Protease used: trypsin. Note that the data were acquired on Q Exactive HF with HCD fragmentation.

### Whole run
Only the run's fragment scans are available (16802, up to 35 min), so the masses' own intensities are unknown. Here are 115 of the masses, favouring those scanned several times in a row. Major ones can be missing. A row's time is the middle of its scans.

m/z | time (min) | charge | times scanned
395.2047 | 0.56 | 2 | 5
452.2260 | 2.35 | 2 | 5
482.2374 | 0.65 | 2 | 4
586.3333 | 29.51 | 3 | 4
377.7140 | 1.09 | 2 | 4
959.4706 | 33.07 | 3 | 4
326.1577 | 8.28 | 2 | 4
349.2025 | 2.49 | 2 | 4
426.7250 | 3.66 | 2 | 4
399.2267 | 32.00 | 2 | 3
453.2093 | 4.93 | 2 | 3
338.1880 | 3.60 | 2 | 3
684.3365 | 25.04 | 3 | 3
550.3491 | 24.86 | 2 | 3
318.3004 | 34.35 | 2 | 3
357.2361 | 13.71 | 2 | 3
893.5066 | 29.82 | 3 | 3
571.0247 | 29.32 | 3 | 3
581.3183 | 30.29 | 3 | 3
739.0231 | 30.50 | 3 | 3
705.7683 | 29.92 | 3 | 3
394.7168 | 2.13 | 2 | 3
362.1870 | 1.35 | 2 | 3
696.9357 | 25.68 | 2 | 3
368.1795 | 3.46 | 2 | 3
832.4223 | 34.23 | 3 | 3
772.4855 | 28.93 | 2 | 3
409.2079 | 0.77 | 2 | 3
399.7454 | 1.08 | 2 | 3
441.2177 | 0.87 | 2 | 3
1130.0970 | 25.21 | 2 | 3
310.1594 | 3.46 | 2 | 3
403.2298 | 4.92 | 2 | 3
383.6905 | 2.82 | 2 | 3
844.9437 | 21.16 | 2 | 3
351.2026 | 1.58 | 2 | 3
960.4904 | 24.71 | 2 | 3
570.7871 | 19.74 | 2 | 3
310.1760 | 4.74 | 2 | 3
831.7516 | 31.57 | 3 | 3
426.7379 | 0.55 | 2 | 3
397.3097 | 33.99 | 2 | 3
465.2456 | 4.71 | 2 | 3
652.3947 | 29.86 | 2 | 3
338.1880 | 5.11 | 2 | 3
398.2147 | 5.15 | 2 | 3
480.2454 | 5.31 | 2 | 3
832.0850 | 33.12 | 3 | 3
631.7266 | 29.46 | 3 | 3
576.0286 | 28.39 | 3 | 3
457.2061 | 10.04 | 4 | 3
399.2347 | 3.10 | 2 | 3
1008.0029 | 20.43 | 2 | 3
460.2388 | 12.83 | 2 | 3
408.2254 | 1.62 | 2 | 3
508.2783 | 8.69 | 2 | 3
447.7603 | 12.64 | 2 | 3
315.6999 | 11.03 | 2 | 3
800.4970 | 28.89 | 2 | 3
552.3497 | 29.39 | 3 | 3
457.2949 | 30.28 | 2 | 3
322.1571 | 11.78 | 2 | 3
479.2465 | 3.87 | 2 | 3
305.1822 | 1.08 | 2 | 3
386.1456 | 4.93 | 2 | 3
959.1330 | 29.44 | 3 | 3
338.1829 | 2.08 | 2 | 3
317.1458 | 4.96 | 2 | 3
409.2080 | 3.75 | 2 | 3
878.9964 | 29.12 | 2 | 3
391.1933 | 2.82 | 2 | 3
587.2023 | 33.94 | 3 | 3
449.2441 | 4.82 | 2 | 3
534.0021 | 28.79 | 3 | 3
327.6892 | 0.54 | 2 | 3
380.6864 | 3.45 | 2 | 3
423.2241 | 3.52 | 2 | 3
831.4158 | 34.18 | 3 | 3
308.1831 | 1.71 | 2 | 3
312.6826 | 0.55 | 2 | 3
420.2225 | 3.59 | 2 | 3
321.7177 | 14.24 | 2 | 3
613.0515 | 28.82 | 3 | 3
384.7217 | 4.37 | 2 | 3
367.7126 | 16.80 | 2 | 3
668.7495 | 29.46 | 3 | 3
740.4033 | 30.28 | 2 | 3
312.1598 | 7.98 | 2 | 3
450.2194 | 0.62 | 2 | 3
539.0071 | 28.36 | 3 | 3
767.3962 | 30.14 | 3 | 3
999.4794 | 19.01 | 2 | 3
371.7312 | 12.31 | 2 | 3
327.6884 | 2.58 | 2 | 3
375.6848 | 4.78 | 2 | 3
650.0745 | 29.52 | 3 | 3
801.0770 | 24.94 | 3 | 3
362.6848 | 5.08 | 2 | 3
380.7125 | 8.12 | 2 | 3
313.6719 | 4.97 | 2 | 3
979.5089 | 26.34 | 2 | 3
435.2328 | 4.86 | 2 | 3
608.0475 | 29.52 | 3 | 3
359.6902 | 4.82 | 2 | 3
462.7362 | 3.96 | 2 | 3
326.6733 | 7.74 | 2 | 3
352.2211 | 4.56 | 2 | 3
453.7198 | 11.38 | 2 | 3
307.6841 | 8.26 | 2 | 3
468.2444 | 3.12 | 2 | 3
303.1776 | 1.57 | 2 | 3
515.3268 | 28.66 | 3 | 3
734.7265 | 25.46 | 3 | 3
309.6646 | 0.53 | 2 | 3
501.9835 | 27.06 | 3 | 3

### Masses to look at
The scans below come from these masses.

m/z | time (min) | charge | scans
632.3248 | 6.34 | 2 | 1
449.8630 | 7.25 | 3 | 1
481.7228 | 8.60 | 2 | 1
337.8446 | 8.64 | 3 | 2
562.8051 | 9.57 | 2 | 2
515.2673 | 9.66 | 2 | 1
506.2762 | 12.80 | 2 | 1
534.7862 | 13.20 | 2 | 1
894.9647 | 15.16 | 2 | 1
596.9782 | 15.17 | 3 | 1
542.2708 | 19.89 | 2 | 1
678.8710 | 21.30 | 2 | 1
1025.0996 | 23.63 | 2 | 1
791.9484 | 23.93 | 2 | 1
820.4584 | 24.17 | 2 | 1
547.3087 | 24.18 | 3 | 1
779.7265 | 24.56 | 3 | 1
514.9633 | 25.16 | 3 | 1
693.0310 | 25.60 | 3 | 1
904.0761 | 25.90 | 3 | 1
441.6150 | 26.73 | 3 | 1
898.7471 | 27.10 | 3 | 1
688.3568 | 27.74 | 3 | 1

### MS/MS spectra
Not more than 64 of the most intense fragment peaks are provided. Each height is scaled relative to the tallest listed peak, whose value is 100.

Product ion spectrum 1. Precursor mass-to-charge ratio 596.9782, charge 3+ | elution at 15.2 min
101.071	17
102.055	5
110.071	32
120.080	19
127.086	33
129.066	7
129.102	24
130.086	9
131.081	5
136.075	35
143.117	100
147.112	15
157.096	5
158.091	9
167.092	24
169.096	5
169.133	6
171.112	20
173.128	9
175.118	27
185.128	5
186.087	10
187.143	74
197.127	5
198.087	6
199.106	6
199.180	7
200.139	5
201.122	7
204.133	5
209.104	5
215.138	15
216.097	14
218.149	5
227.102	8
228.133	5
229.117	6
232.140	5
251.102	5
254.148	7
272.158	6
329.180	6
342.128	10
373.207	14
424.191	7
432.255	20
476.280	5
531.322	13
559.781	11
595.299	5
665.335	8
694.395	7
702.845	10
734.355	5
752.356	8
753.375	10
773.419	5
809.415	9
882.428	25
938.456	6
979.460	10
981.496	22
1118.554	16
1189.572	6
Call: GITINTAHVEYNSTIR
Confidence in the match: very strong, 99%
Fragment matches: imm E = 102.055, imm H = 110.071, imm Y = 136.075, a2 = 143.117, y1-NH3 = 158.091, b2 = 171.112, y1 = 175.118, internal-IT-CO = 187.143, internal-IT-H2O = 197.127, internal-NT-H2O = 198.087, internal-IN-CO = 200.139, internal-VE-CO = 201.122, internal-AH = 209.104, internal-IT = 215.138, internal-NT = 216.097, internal-IN = 228.133, internal-VE = 229.117, b3-H2O = 254.148, b3 = 272.158, internal-TIN = 329.180, internal-NTAH = 424.191, y4 = 476.280, y9^2 = 559.781, y10^2 = 595.299, y12^2 = 702.845, y7 = 882.428, y8 = 981.496, y9 = 1118.554

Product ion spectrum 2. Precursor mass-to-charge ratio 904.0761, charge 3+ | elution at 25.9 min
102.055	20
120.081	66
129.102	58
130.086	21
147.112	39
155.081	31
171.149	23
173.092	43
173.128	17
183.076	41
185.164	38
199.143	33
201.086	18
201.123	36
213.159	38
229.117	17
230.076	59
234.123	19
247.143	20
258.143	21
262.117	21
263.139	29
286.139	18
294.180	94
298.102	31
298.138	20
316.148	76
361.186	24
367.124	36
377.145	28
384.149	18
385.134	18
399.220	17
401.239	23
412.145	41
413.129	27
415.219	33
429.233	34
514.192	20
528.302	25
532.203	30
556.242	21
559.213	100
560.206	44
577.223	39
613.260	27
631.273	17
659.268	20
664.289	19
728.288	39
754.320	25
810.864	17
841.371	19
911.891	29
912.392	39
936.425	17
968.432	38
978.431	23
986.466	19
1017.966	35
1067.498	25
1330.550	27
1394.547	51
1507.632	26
Call: EADNFVVLSDILGDEDHLGDM(+15.99)DFK
Confidence in the match: very strong, 99%
Fragment matches: a1 = 102.055, imm F = 120.081, y1-H2O = 129.102, y1-NH3 = 130.086, y1 = 147.112, internal-VV-CO = 171.149, a2 = 173.092, internal-LS-CO = 173.128, b2-H2O = 183.076, internal-VL-CO = 185.164, internal-VV = 199.143, b2 = 201.086, internal-LS = 201.123, internal-VL = 213.159, internal-DI = 229.117, internal-DN = 230.076, internal-NF-CO = 234.123, internal-FV = 247.143, internal-NF = 262.117, internal-LGD = 286.139, y2 = 294.180, b3-H2O = 298.102, internal-LSD-H2O = 298.138, internal-LSD = 316.148, internal-NFV = 361.186, internal-DNF = 377.145, internal-DILG = 399.220, b4-H2O = 412.145, b4-NH3 = 413.129, internal-VLSD = 415.219, internal-LSDI = 429.233, y4 = 556.242, b5-H2O = 559.213, b5 = 577.223, b6-NH3 = 659.268, y6-CH4SO = 664.289, y6 = 728.288, y13^2 = 754.320, y14^2 = 810.864, y7 = 841.371, y16^2 = 911.891, y16^2 13C = 912.392, y17^2 = 968.432, y8 = 978.431, y18^2 = 1017.966, y19^2 = 1067.498, y12-CH4SO = 1330.550, y12 = 1394.547, y13 = 1507.632

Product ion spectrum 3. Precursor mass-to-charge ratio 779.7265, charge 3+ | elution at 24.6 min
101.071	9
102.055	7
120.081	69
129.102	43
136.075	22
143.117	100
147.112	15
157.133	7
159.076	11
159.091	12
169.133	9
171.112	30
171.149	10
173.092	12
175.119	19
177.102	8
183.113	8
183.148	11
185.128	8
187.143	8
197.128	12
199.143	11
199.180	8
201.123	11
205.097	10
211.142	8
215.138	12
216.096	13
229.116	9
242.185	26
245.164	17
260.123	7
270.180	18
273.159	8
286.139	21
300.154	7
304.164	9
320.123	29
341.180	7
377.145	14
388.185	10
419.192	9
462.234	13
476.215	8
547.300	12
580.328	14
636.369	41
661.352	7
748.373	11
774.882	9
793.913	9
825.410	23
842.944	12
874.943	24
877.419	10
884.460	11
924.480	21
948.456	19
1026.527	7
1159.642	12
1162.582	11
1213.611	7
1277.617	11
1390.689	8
Call: GIDGFVVTSALDTLAESNPM(+15.99)RK
Confidence in the match: very strong, 99%
Fragment matches: imm E = 102.055, imm F = 120.081, y1-H2O = 129.102, a2 = 143.117, y1 = 147.112, internal-AL-CO = 157.133, internal-SA = 159.076, b2 = 171.112, internal-VV-CO = 171.149, internal-GF-CO = 177.102, internal-VT-H2O = 183.113, internal-AL = 185.128, internal-TL-CO = 187.143, internal-TL-H2O = 197.128, internal-VV = 199.143, internal-VT = 201.123, internal-GF = 205.097, internal-TL = 215.138, internal-ID = 229.116, internal-TSA = 260.123, b3 = 286.139, internal-ALD = 300.154, internal-GFV = 304.164, internal-DGF = 320.123, internal-DGFV = 419.192, y4 = 547.300, y5 = 661.352, y6 = 748.373, y14^2 = 774.882, y15^2 = 825.410, y16-CH4SO^2 = 842.944, y16^2 = 874.943, y7 = 877.419, y8-CH4SO = 884.460, y17^2 = 924.480, y8 = 948.456, y19^2 = 1026.527, y10 = 1162.582, y11-CH4SO = 1213.611, y11 = 1277.617, y12 = 1390.689

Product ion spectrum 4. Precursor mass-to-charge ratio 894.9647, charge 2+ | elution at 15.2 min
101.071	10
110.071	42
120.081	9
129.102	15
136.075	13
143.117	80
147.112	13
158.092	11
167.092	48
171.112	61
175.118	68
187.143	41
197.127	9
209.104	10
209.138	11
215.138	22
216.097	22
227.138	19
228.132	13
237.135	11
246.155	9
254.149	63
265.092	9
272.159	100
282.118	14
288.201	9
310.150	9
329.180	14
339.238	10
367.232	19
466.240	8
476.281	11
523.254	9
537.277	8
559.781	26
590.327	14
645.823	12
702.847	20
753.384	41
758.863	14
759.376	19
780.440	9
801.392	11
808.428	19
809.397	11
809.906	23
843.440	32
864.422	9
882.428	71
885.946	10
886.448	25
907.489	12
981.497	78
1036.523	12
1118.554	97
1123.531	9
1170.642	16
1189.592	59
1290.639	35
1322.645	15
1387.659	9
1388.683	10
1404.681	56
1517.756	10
Same neutral mass as scan 1, at another charge and at about the same time. Recurring here: scan 1's b3, y1, y4, y7, y8, y9, y9^2 and y12^2.
Call: GITINTAHVEYNSTIR
Confidence in the match: very strong, 99%
Fragment matches: imm H = 110.071, imm Y = 136.075, a2 = 143.117, y1-NH3 = 158.092, b2 = 171.112, y1 = 175.118, internal-IT-CO = 187.143, internal-IT-H2O = 197.127, internal-AH = 209.104, internal-HV-CO = 209.138, internal-IT = 215.138, internal-NT = 216.097, internal-IN = 228.132, internal-HV = 237.135, b3-H2O = 254.149, b3 = 272.159, y2 = 288.201, internal-TAH = 310.150, internal-TIN = 329.180, b4-H2O = 367.232, y4 = 476.281, y9^2 = 559.781, y5 = 590.327, y11^2 = 645.823, y12^2 = 702.847, y6 = 753.384, y14-NH3^2 = 801.392, b8 = 808.428, y14^2 = 809.906, y7-H2O = 864.422, y7 = 882.428, p-NH3^2 = 886.448, b9 = 907.489, y8 = 981.497, y9 = 1118.554, y10 = 1189.592, y11 = 1290.639, y12-NH3 = 1387.659, y12 = 1404.681, y13 = 1517.756

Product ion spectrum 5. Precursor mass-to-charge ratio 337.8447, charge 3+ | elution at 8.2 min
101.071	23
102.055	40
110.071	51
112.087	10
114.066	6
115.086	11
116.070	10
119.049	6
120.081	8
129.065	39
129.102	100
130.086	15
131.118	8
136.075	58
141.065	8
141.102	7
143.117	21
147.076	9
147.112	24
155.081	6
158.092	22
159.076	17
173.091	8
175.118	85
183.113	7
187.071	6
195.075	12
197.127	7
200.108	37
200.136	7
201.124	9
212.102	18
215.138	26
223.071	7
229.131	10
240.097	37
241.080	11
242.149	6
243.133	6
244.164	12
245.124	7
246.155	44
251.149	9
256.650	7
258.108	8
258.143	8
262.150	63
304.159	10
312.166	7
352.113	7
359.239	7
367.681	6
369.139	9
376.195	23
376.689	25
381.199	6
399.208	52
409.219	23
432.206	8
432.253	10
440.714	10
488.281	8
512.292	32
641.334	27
Call: LEQELHSR
Confidence in the match: very strong, 99%
Fragment matches: imm Q = 101.071, imm E = 102.055, imm H = 110.071, imm R-NH3 = 112.087, y1-NH3 = 158.092, y1 = 175.118, y3^2 = 200.108, a2 = 215.138, b2 = 243.133, y2-NH3 = 245.124, y4^2 = 256.650, y2 = 262.150, y5-H2O^2 = 312.166, y6-H2O^2 = 376.195, y6-NH3^2 = 376.689, y3-H2O = 381.199, y3 = 399.208, y7-H2O^2 = 440.714, y4 = 512.292, y5 = 641.334

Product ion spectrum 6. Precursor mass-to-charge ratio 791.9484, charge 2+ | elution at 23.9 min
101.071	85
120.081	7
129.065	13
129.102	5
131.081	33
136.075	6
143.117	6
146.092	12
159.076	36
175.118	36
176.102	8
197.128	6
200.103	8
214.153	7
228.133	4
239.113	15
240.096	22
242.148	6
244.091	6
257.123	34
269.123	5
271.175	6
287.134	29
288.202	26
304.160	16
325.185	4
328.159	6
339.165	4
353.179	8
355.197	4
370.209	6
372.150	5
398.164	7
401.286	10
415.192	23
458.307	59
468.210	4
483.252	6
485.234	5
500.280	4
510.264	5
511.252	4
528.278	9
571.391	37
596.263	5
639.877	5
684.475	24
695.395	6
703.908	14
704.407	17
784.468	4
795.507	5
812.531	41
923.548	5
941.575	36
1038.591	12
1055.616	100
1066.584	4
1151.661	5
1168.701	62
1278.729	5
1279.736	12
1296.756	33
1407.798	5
Call: SAQQLNEQLLGLLR
Confidence in the match: very strong, 99%
Fragment matches: imm Q = 101.071, a2 = 131.081, b2 = 159.076, y1 = 175.118, internal-AQ = 200.103, internal-QL-CO = 214.153, internal-LN = 228.133, internal-QL = 242.148, internal-NE = 244.091, internal-QQ = 257.123, b3-H2O = 269.123, y2-NH3 = 271.175, b3 = 287.134, y2 = 288.202, internal-AQQ = 328.159, internal-QQL = 370.209, internal-NEQ = 372.150, b4-NH3 = 398.164, y3 = 401.286, b4 = 415.192, y4 = 458.307, internal-QLNE = 485.234, a5 = 500.280, b5-H2O = 510.264, b5-NH3 = 511.252, b5 = 528.278, y5 = 571.391, y11-H2O^2 = 639.877, y6 = 684.475, y12-H2O^2 = 703.908, y12-H2O^2 13C = 704.407, y7-NH3 = 795.507, y7 = 812.531, y8 = 941.575, y9-NH3 = 1038.591, y9 = 1055.616, y10 = 1168.701, y11-NH3 = 1279.736, y11 = 1296.756, y12-NH3 = 1407.798

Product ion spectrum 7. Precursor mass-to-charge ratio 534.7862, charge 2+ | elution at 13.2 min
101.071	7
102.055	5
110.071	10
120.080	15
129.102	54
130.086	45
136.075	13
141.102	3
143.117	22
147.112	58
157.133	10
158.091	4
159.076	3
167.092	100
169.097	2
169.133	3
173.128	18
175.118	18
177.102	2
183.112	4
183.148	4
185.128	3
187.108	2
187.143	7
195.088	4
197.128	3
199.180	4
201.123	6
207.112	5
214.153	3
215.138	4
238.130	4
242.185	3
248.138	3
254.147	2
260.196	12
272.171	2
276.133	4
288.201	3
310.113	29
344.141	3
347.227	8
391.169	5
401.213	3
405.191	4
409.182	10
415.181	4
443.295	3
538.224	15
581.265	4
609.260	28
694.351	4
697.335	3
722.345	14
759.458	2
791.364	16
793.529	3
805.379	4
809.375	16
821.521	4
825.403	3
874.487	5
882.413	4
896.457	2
Call: H(+57.02)DVEALSIK
Confidence in the match: weak, 50%
Not ruled out: (+57.02)-HDVEALSIK (very weak, 35%)
Fragment matches (best match): imm E = 102.055, imm H = 110.071, y1-H2O = 129.102, y1-NH3 = 130.086, y1 = 147.112, internal-AL-CO = 157.133, a1 = 167.092, internal-LS-CO = 173.128, internal-LS-H2O = 183.112, internal-AL = 185.128, internal-LS = 201.123, y2-H2O = 242.185, y2 = 260.196, b2 = 310.113, internal-DVE = 344.141, y3 = 347.227, b3-H2O = 391.169, b7^2 = 405.191, b3 = 409.182, internal-DVEA = 415.181, b4 = 538.224, a5 = 581.265, b5 = 609.260, a6 = 694.351, b6 = 722.345, y7 = 759.458, b7-H2O = 791.364, b7 = 809.375, y8 = 874.487

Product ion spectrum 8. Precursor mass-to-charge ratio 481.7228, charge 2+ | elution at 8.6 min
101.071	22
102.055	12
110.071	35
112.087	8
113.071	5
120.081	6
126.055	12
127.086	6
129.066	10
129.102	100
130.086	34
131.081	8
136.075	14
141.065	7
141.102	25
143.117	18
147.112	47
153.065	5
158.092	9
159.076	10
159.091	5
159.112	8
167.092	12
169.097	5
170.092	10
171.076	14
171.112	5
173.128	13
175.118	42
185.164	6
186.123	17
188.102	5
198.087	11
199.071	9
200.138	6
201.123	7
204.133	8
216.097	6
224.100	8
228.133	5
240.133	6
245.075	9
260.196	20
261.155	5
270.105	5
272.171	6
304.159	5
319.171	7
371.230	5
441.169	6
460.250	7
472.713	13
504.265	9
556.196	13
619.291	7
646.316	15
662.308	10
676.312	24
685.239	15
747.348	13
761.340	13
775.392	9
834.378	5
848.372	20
Call: QSAGDDELK
Confidence in the match: very strong, 99%
Fragment matches: a1 = 101.071, imm E = 102.055, y1-H2O = 129.102, y1-NH3 = 130.086, y1 = 147.112, a2 = 188.102, b2-H2O = 198.087, b2-NH3 = 199.071, b2 = 216.097, y2 = 260.196, b3-NH3 = 270.105, y3-H2O = 371.230, b5-H2O = 441.169, p-H2O^2 = 472.713, y4 = 504.265, b6-H2O = 556.196, y5 = 619.291, y6 = 676.312, b7-H2O = 685.239, y7 = 747.348, y8 = 834.378

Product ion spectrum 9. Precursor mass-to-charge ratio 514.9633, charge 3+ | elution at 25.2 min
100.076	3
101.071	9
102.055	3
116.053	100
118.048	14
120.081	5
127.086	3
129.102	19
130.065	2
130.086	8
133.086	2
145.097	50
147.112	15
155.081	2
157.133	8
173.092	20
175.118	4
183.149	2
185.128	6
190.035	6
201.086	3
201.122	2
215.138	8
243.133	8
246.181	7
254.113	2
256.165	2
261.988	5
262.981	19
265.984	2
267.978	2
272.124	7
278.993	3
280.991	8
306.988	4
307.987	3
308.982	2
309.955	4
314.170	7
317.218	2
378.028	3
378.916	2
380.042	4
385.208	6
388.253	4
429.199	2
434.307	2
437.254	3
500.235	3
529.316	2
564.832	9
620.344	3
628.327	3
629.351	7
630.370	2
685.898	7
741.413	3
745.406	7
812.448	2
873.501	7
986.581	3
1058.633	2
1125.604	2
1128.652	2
Call: TAIEAALKDLEAAVK
Confidence in the match: very strong, 99%
Fragment matches: imm E = 102.055, y1-H2O = 129.102, y1-NH3 = 130.086, a2 = 145.097, y1 = 147.112, b2-H2O = 155.081, b2 = 173.092, y2 = 246.181, internal-EAA-H2O = 254.113, internal-AAL = 256.165, internal-EAA = 272.124, internal-AIE = 314.170, y3 = 317.218, internal-AIEA = 385.208, y4 = 388.253, internal-DLEA = 429.199, y8^2 = 437.254, y10^2 = 529.316, y11^2 = 564.832, y12-H2O^2 = 620.344, y12^2 = 629.351, y13^2 = 685.898, y7 = 745.406, y8 = 873.501, y9 = 986.581, y11 = 1128.652

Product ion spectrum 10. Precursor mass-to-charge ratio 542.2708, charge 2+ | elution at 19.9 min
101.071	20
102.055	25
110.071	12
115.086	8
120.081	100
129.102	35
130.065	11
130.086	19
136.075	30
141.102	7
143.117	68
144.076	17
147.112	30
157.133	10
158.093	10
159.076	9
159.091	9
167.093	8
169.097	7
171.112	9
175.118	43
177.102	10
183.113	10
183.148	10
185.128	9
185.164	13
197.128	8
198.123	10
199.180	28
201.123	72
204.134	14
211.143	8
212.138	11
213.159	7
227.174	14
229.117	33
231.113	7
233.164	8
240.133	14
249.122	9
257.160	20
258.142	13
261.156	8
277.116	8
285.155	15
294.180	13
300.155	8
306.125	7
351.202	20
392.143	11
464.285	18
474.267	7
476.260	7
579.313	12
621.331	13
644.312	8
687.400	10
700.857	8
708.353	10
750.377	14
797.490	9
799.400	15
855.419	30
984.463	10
Call: VEFEDLGFK
Confidence in the match: very strong, 99%
Fragment matches: imm E = 102.055, imm F = 120.081, y1-H2O = 129.102, y1-NH3 = 130.086, y1 = 147.112, a2 = 201.123, b2 = 229.117, y2 = 294.180, y3 = 351.202, internal-FED = 392.143, y4 = 464.285, y5 = 579.313, y6 = 708.353, y7 = 855.419, y8 = 984.463

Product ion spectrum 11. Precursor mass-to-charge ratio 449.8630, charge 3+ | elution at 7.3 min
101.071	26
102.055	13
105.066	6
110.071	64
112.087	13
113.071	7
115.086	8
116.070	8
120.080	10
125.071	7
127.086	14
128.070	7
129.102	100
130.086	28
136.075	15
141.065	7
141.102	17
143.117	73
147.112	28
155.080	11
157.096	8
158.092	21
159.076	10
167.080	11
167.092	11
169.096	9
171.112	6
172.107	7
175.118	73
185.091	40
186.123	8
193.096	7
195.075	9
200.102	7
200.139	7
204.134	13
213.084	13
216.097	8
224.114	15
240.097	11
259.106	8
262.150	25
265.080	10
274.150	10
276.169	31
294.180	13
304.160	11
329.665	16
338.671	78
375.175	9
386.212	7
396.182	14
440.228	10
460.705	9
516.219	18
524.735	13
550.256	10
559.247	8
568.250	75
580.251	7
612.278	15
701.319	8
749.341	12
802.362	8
Call: DPSQEDERESR
Confidence in the match: very strong, 99%
Fragment matches: imm Q = 101.071, imm E = 102.055, imm R-NH3 = 112.087, y1-NH3 = 158.092, y1 = 175.118, a2 = 185.091, b2-H2O = 195.075, b2 = 213.084, y2 = 262.150, y4^2 = 274.150, y5-H2O^2 = 329.665, y5^2 = 338.671, y6^2 = 396.182, y7^2 = 460.705, y8-NH3^2 = 516.219, y8^2 = 524.735, y9-H2O^2 = 559.247, y9^2 = 568.250

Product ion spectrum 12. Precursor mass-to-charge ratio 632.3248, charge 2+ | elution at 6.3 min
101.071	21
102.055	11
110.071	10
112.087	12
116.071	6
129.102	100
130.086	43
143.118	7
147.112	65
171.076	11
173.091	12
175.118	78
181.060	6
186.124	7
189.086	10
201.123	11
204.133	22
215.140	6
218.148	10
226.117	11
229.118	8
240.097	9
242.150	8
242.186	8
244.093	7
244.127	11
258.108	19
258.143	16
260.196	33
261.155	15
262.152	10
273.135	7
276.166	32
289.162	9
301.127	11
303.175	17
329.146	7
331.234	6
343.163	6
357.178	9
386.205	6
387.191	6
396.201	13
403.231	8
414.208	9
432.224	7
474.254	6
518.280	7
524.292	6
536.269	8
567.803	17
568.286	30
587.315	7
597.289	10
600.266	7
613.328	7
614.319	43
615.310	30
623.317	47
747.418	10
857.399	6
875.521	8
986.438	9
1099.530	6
Call: ESGDKTKEELK
Confidence in the match: very strong, 98%
Fragment matches: a1 = 102.055, y1-H2O = 129.102, y1-NH3 = 130.086, y1 = 147.112, a2 = 189.086, y2-H2O = 242.186, y2 = 260.196, b6-NH3^2 = 301.127, y4 = 518.280, y9^2 = 524.292, y10^2 = 567.803, b6-H2O = 600.266, p-H2O^2 = 623.317, y6 = 747.418, b8-H2O = 857.399, y7 = 875.521, b9-H2O = 986.438, b10-H2O = 1099.530

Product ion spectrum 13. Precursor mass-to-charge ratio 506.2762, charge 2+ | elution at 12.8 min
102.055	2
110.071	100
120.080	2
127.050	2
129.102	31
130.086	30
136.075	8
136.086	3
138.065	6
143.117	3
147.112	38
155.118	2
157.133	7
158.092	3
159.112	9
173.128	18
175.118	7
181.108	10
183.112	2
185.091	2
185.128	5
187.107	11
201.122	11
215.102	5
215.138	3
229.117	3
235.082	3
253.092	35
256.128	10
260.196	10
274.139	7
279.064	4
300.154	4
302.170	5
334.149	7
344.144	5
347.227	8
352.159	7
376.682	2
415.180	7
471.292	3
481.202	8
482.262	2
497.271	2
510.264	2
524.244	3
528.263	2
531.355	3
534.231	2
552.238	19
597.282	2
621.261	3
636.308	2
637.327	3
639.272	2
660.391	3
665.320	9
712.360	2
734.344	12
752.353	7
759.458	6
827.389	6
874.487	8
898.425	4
Call: HDVEALSIK
Confidence in the match: very strong, 99%
Fragment matches: imm E = 102.055, imm H = 110.071, y1-H2O = 129.102, y1-NH3 = 130.086, y1 = 147.112, internal-AL-CO = 157.133, internal-LS-CO = 173.128, internal-LS-H2O = 183.112, internal-AL = 185.128, internal-DV-CO = 187.107, internal-LS = 201.122, internal-DV = 215.102, internal-VE = 229.117, b2-H2O = 235.082, b2 = 253.092, y2 = 260.196, internal-VEA = 300.154, b3-H2O = 334.149, internal-DVE = 344.144, y3 = 347.227, b3 = 352.159, b7^2 = 376.682, internal-DVEA = 415.180, b4 = 481.202, p-H2O^2 = 497.271, a5 = 524.244, b5-H2O = 534.231, b5 = 552.238, a6 = 637.327, y6 = 660.391, b6 = 665.320, b7-H2O = 734.344, b7 = 752.353, y7 = 759.458, y8 = 874.487

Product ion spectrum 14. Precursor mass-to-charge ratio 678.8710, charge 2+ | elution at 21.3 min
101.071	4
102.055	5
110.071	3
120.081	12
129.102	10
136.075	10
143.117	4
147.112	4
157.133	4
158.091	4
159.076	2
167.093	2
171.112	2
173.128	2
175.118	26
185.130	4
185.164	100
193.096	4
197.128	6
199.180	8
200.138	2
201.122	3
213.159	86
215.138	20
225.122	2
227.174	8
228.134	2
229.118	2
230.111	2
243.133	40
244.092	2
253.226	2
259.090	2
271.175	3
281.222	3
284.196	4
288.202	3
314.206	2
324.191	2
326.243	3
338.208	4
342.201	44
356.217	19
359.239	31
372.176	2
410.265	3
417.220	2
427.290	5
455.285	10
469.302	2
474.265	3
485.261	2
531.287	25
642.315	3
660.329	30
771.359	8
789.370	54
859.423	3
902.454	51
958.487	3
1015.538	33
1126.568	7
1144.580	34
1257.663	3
Call: VLELLEEGDALR
Confidence in the match: very strong, 99%
Fragment matches: imm E = 102.055, y1-NH3 = 158.091, y1 = 175.118, a2 = 185.164, internal-LL-CO = 199.180, b2 = 213.159, internal-LE-CO = 215.138, internal-LE-H2O = 225.122, internal-LL = 227.174, internal-LE = 243.133, internal-GDA = 244.092, internal-EE = 259.090, y2-NH3 = 271.175, y2 = 288.202, a3 = 314.206, b3-H2O = 324.191, internal-LEL-H2O = 338.208, b3 = 342.201, internal-LEL = 356.217, y3 = 359.239, internal-LEE = 372.176, a4 = 427.290, b4 = 455.285, internal-LELL = 469.302, y4 = 474.265, internal-ELLE = 485.261, y5 = 531.287, y6-H2O = 642.315, y6 = 660.329, y7-H2O = 771.359, y7 = 789.370, y8 = 902.454, y9 = 1015.538, y10-H2O = 1126.568, y10 = 1144.580, y11 = 1257.663
Probable second peptide in the scan: LVAIVDVIDQNR (2+), giving b3 = 284.196, y3 = 417.220, y7 = 859.423, y8 = 958.487

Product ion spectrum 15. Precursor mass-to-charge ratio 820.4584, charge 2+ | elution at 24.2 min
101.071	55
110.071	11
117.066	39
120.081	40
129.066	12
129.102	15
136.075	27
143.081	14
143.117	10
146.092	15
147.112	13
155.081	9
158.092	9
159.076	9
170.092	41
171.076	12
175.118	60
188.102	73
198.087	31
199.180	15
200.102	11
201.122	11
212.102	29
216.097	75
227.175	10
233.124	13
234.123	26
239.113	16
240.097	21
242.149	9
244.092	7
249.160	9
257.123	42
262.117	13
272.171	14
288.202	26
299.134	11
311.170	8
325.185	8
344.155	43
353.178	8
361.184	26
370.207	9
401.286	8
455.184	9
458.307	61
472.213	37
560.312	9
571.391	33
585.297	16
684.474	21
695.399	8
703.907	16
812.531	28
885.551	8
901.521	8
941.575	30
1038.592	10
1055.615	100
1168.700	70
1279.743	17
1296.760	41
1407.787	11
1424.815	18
Relative to scan 6, this peptide measures about 57.02 Da heavier. Recurring here: scan 6's y4, y5, y6, y7, y8, y9, y10 and y11. Moved by the same mass: that scan's b2 to 216.097, b3 to 344.155, b4 to 472.213, b5 to 585.297.
Call: (+57.02)-SAQQLNEQLLGLLR
Confidence in the match: moderate, 75%
Fragment matches: imm Q = 101.071, a1 = 117.066, y1-NH3 = 158.092, y1 = 175.118, a2 = 188.102, b2-H2O = 198.087, internal-LL-CO = 199.180, internal-AQ = 200.102, b2 = 216.097, internal-LL = 227.175, internal-QL = 242.149, internal-NE = 244.092, internal-QQ = 257.123, y2 = 288.202, b3 = 344.155, internal-QQL = 370.207, y3 = 401.286, b4-NH3 = 455.184, y4 = 458.307, b4 = 472.213, y5 = 571.391, b5 = 585.297, y6 = 684.474, y12-H2O^2 = 703.907, y7 = 812.531, y8 = 941.575, y9-NH3 = 1038.592, y9 = 1055.615, y10 = 1168.700, y11-NH3 = 1279.743, y11 = 1296.760, y12-NH3 = 1407.787, y12 = 1424.815

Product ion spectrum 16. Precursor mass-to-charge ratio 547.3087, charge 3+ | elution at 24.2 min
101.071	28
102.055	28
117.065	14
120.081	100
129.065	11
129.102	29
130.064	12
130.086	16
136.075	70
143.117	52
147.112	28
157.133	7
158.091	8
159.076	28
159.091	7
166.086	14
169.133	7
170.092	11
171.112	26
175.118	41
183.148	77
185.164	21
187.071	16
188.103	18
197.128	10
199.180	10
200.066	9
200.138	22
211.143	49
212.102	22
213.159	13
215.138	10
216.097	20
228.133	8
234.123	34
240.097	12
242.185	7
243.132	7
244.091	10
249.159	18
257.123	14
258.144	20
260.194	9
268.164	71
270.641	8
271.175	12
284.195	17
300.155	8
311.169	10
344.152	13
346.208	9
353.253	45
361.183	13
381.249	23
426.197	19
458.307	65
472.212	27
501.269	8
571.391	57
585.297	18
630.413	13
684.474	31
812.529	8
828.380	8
Against scan 6, the neutral mass is about 57.02 Da heavier. Shared peaks include scan 6's y1, y4, y5, y6 and y7. Shifted by that mass: scan 6's b2 to 216.097, b3 to 344.152, b4 to 472.212, b5 to 585.297.
Call: (+57.02)-SAQQLNEQLLGLLR
Confidence in the match: moderate, 70%
Fragment matches: imm Q = 101.071, imm E = 102.055, a1 = 117.065, y1-NH3 = 158.091, y1 = 175.118, a2 = 188.103, b2 = 216.097, y2-NH3 = 271.175, internal-LLG = 284.195, b3 = 344.152, y4 = 458.307, b4 = 472.212, y5 = 571.391, b5 = 585.297, y6 = 684.474, y7 = 812.529, b7 = 828.380

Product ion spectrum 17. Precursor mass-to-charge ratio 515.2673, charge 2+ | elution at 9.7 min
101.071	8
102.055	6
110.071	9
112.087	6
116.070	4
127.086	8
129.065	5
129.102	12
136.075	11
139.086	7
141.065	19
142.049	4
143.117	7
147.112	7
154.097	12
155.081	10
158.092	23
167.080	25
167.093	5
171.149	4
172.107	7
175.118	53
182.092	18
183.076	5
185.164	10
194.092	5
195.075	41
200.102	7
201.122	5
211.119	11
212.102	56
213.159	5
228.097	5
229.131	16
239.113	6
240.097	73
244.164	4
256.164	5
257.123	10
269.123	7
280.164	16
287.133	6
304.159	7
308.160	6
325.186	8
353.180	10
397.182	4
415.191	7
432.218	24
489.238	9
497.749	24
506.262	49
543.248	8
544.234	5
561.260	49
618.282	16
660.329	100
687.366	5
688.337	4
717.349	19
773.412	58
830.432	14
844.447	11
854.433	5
Call: (+57.02)-QAIVEQER
Confidence in the match: moderate, 70%
Fragment matches: imm Q = 101.071, imm E = 102.055, imm R-NH3 = 112.087, a1 = 158.092, y1 = 175.118, internal-IV-CO = 185.164, internal-IV = 213.159, a2 = 229.131, b2-H2O = 239.113, b2-NH3 = 240.097, b2 = 257.123, y2-NH3 = 287.133, y2 = 304.159, b3-NH3 = 353.180, y3-NH3 = 415.191, y3 = 432.218, p-H2O^2 = 506.262, y4-H2O = 543.248, y4-NH3 = 544.234, y4 = 561.260, y5 = 660.329, y6 = 773.412, y7 = 844.447

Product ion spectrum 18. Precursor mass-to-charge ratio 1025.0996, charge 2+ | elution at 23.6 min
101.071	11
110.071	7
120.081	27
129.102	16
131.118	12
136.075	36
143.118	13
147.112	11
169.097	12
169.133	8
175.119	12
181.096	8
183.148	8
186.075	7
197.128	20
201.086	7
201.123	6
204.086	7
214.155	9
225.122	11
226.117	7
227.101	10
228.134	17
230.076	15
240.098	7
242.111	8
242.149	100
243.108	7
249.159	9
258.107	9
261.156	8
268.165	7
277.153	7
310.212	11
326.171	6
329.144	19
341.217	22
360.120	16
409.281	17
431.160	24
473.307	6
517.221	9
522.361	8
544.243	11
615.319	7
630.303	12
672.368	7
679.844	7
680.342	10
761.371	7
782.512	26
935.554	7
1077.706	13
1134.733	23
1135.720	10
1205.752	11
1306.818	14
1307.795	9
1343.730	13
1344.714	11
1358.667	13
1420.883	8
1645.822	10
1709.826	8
Call: TSAEQILTAGPVVPVIVINK
Confidence in the match: very strong, 99%
Fragment matches: imm Q = 101.071, y1-H2O = 129.102, y1 = 147.112, b3-H2O = 242.111, y2 = 261.156, y4 = 473.307, b5 = 517.221, b6 = 630.303, y7 = 782.512, y10 = 1077.706, y11 = 1134.733, y12 = 1205.752, y13 = 1306.818

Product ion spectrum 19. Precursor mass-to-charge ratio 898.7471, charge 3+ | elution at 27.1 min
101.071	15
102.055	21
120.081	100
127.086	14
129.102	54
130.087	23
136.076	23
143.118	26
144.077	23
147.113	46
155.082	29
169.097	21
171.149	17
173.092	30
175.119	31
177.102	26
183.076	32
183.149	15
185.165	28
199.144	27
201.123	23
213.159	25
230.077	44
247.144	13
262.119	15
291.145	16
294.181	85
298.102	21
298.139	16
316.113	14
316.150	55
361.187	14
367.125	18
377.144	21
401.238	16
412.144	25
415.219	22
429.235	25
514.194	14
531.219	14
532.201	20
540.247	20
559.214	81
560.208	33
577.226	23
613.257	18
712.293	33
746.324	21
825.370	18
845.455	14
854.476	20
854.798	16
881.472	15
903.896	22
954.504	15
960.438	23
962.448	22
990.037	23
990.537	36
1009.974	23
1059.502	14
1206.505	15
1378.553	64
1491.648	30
Compared with scan 2, the neutral mass is about 15.99 Da lighter. Recurring here: that scan's b5, y1 and y2. Moved by the same mass: scan 2's y4 to 540.247, y6 to 712.293, y7 to 825.370, y8 to 962.448, y12 to 1378.553.
Call: EADNFVVLSDILGDEDHLGDMDFK
Confidence in the match: very strong, 99%
Fragment matches: a1 = 102.055, imm F = 120.081, y1-H2O = 129.102, y1-NH3 = 130.087, y1 = 147.113, internal-VV-CO = 171.149, a2 = 173.092, b2-H2O = 183.076, internal-VL-CO = 185.165, internal-VV = 199.144, internal-LS = 201.123, internal-VL = 213.159, internal-DN = 230.077, internal-FV = 247.144, y4-NH3^2 = 262.119, y2 = 294.181, b3-H2O = 298.102, internal-LSD-H2O = 298.139, b3 = 316.113, internal-LSD = 316.150, internal-NFV = 361.187, internal-DNF = 377.144, b4-H2O = 412.144, internal-VLSD = 415.219, internal-LSDI = 429.235, y4 = 540.247, b5-H2O = 559.214, b5 = 577.226, y6 = 712.293, y13^2 = 746.324, y7 = 825.370, y16^2 = 903.896, y17^2 = 960.438, y8 = 962.448, y18^2 = 1009.974, y19^2 = 1059.502, y10 = 1206.505, y12 = 1378.553, y13 = 1491.648

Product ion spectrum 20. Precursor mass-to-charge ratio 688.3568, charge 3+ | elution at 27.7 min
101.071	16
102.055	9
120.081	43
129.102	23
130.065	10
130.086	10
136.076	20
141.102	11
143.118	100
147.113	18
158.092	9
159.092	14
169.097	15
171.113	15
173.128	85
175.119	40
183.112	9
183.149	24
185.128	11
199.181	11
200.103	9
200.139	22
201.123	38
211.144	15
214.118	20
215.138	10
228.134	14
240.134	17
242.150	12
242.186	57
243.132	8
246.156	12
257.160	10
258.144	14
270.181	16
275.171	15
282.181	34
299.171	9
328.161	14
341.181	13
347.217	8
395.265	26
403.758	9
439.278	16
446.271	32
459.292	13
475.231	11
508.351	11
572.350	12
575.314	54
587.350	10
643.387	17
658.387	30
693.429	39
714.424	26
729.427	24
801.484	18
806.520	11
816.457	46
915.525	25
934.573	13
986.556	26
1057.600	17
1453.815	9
Call: VNNFWETSGLNILETVAR
Confidence in the match: very strong, 99%
Fragment matches: imm E = 102.055, imm F = 120.081, y1-NH3 = 158.092, imm W = 159.092, y1 = 175.119, b2 = 214.118, internal-SGL-H2O = 240.134, y2 = 246.156, internal-SGL = 258.144, b3 = 328.161, y4 = 446.271, b4 = 475.231, y5 = 575.314, y7 = 801.484, y8 = 915.525

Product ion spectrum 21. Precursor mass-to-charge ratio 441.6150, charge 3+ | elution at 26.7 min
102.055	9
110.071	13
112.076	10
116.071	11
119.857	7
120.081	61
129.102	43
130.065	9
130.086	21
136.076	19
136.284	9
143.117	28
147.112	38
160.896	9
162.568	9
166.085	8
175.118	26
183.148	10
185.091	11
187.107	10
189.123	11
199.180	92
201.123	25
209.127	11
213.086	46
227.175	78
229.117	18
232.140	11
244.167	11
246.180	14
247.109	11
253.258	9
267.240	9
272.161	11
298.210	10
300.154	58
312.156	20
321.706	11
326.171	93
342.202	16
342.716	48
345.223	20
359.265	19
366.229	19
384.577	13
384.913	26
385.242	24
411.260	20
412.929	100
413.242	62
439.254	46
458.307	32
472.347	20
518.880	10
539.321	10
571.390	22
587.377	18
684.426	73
Call: LIADILPDLLVK
Confidence in the match: very strong, 99%
Fragment matches: y1-H2O = 129.102, y1-NH3 = 130.086, y1 = 147.112, a2 = 199.180, b2 = 227.175, y2 = 246.180, b3 = 298.210, internal-IAD = 300.154, internal-LPD = 326.171, internal-DIL = 342.202, y6^2 = 342.716, y3 = 359.265, a4 = 385.242, b4 = 413.242, internal-DILP = 439.254, y4 = 472.347, y5 = 587.377, y6 = 684.426

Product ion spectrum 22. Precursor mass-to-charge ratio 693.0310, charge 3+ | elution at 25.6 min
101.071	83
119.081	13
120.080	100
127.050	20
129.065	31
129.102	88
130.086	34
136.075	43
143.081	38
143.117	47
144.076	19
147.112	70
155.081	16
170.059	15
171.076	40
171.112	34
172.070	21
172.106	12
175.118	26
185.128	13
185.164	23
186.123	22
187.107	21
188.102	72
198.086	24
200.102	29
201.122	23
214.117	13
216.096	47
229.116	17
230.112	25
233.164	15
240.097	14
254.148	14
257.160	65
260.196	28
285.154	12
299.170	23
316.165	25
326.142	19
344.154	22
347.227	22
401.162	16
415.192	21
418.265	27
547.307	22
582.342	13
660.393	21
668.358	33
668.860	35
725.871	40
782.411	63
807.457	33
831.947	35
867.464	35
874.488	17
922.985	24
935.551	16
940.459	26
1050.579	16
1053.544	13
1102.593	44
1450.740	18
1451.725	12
Call: NTQAVLDGDLDKFIEASLK
Confidence in the match: very strong, 99%
Fragment matches: imm Q = 101.071, imm F = 120.080, y1-H2O = 129.102, y1-NH3 = 130.086, internal-AV-CO = 143.117, y1 = 147.112, internal-AV = 171.112, internal-QA-CO = 172.106, a2 = 188.102, b2-H2O = 198.086, internal-QA = 200.102, y4-NH3^2 = 201.122, b2 = 216.096, internal-LD = 229.116, internal-TQ = 230.112, y2 = 260.196, internal-QAV = 299.170, b3-H2O = 326.142, b3 = 344.154, y3 = 347.227, internal-LDGD = 401.162, b4 = 415.192, y4 = 418.265, y5 = 547.307, y6 = 660.393, y12^2 = 668.358, y12^2 13C = 668.860, y13^2 = 725.871, y14^2 = 782.411, y7 = 807.457, y15^2 = 831.947, y16^2 = 867.464, y17-NH3^2 = 922.985, y8 = 935.551, y9 = 1050.579, y13 = 1450.740

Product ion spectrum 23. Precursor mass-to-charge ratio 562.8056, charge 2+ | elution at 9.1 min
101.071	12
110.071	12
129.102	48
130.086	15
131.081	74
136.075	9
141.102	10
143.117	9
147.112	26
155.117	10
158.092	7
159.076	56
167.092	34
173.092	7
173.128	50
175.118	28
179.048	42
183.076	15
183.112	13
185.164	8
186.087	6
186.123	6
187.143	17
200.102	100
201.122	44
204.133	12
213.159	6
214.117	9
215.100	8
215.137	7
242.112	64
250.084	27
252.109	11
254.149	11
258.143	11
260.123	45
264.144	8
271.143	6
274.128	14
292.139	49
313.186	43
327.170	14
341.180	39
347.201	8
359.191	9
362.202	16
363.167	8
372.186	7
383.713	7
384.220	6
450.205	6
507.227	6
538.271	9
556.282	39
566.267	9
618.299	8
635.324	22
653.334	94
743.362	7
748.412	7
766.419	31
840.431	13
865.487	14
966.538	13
Call: SATVLPH(+57.02)GTGK
Confidence in the match: moderate, 75%
Fragment matches: imm H = 110.071, y1-H2O = 129.102, y1-NH3 = 130.086, a2 = 131.081, y1 = 147.112, b2 = 159.076, internal-AT = 173.092, internal-TV-CO = 173.128, internal-TV-H2O = 183.112, internal-VL-CO = 185.164, y2-H2O = 186.123, internal-TV = 201.122, y2 = 204.133, internal-VL = 213.159, b3-H2O = 242.112, internal-H(+57.02)G = 252.109, b3 = 260.123, internal-PH(+57.02)-CO = 264.144, internal-PH(+57.02) = 292.139, y6^2 = 327.170, b4-H2O = 341.180, b4 = 359.191, y4 = 362.202, y7^2 = 383.713, internal-PH(+57.02)GT = 450.205, internal-PH(+57.02)GTG = 507.227, y5-H2O = 538.271, y5 = 556.282, y6-H2O = 635.324, y6 = 653.334, y7-H2O = 748.412, y7 = 766.419, y8 = 865.487, y9 = 966.538

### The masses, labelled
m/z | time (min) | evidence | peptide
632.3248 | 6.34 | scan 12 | ESGDKTKEELK
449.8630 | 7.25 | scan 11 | DPSQEDERESR
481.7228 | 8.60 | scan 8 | QSAGDDELK
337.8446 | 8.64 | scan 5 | LEQELHSR
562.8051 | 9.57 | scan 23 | SATVLPH(+57.02)GTGK (uncertain)
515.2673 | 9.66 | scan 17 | (+57.02)-QAIVEQER (uncertain)
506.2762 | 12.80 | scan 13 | HDVEALSIK
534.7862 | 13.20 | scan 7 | H(+57.02)DVEALSIK (site uncertain)
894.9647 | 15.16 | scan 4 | GITINTAHVEYNSTIR
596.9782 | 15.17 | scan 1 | GITINTAHVEYNSTIR
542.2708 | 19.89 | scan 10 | VEFEDLGFK
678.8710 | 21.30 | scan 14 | VLELLEEGDALR
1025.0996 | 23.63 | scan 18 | TSAEQILTAGPVVPVIVINK
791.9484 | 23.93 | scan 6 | SAQQLNEQLLGLLR
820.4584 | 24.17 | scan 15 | (+57.02)-SAQQLNEQLLGLLR (uncertain)
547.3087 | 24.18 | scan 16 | (+57.02)-SAQQLNEQLLGLLR (uncertain)
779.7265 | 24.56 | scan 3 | GIDGFVVTSALDTLAESNPM(+15.99)RK
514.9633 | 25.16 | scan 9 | TAIEAALKDLEAAVK
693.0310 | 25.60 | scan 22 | NTQAVLDGDLDKFIEASLK
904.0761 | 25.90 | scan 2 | EADNFVVLSDILGDEDHLGDM(+15.99)DFK
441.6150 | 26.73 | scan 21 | LIADILPDLLVK
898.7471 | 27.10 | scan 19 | EADNFVVLSDILGDEDHLGDMDFK
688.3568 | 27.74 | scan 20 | VNNFWETSGLNILETVAR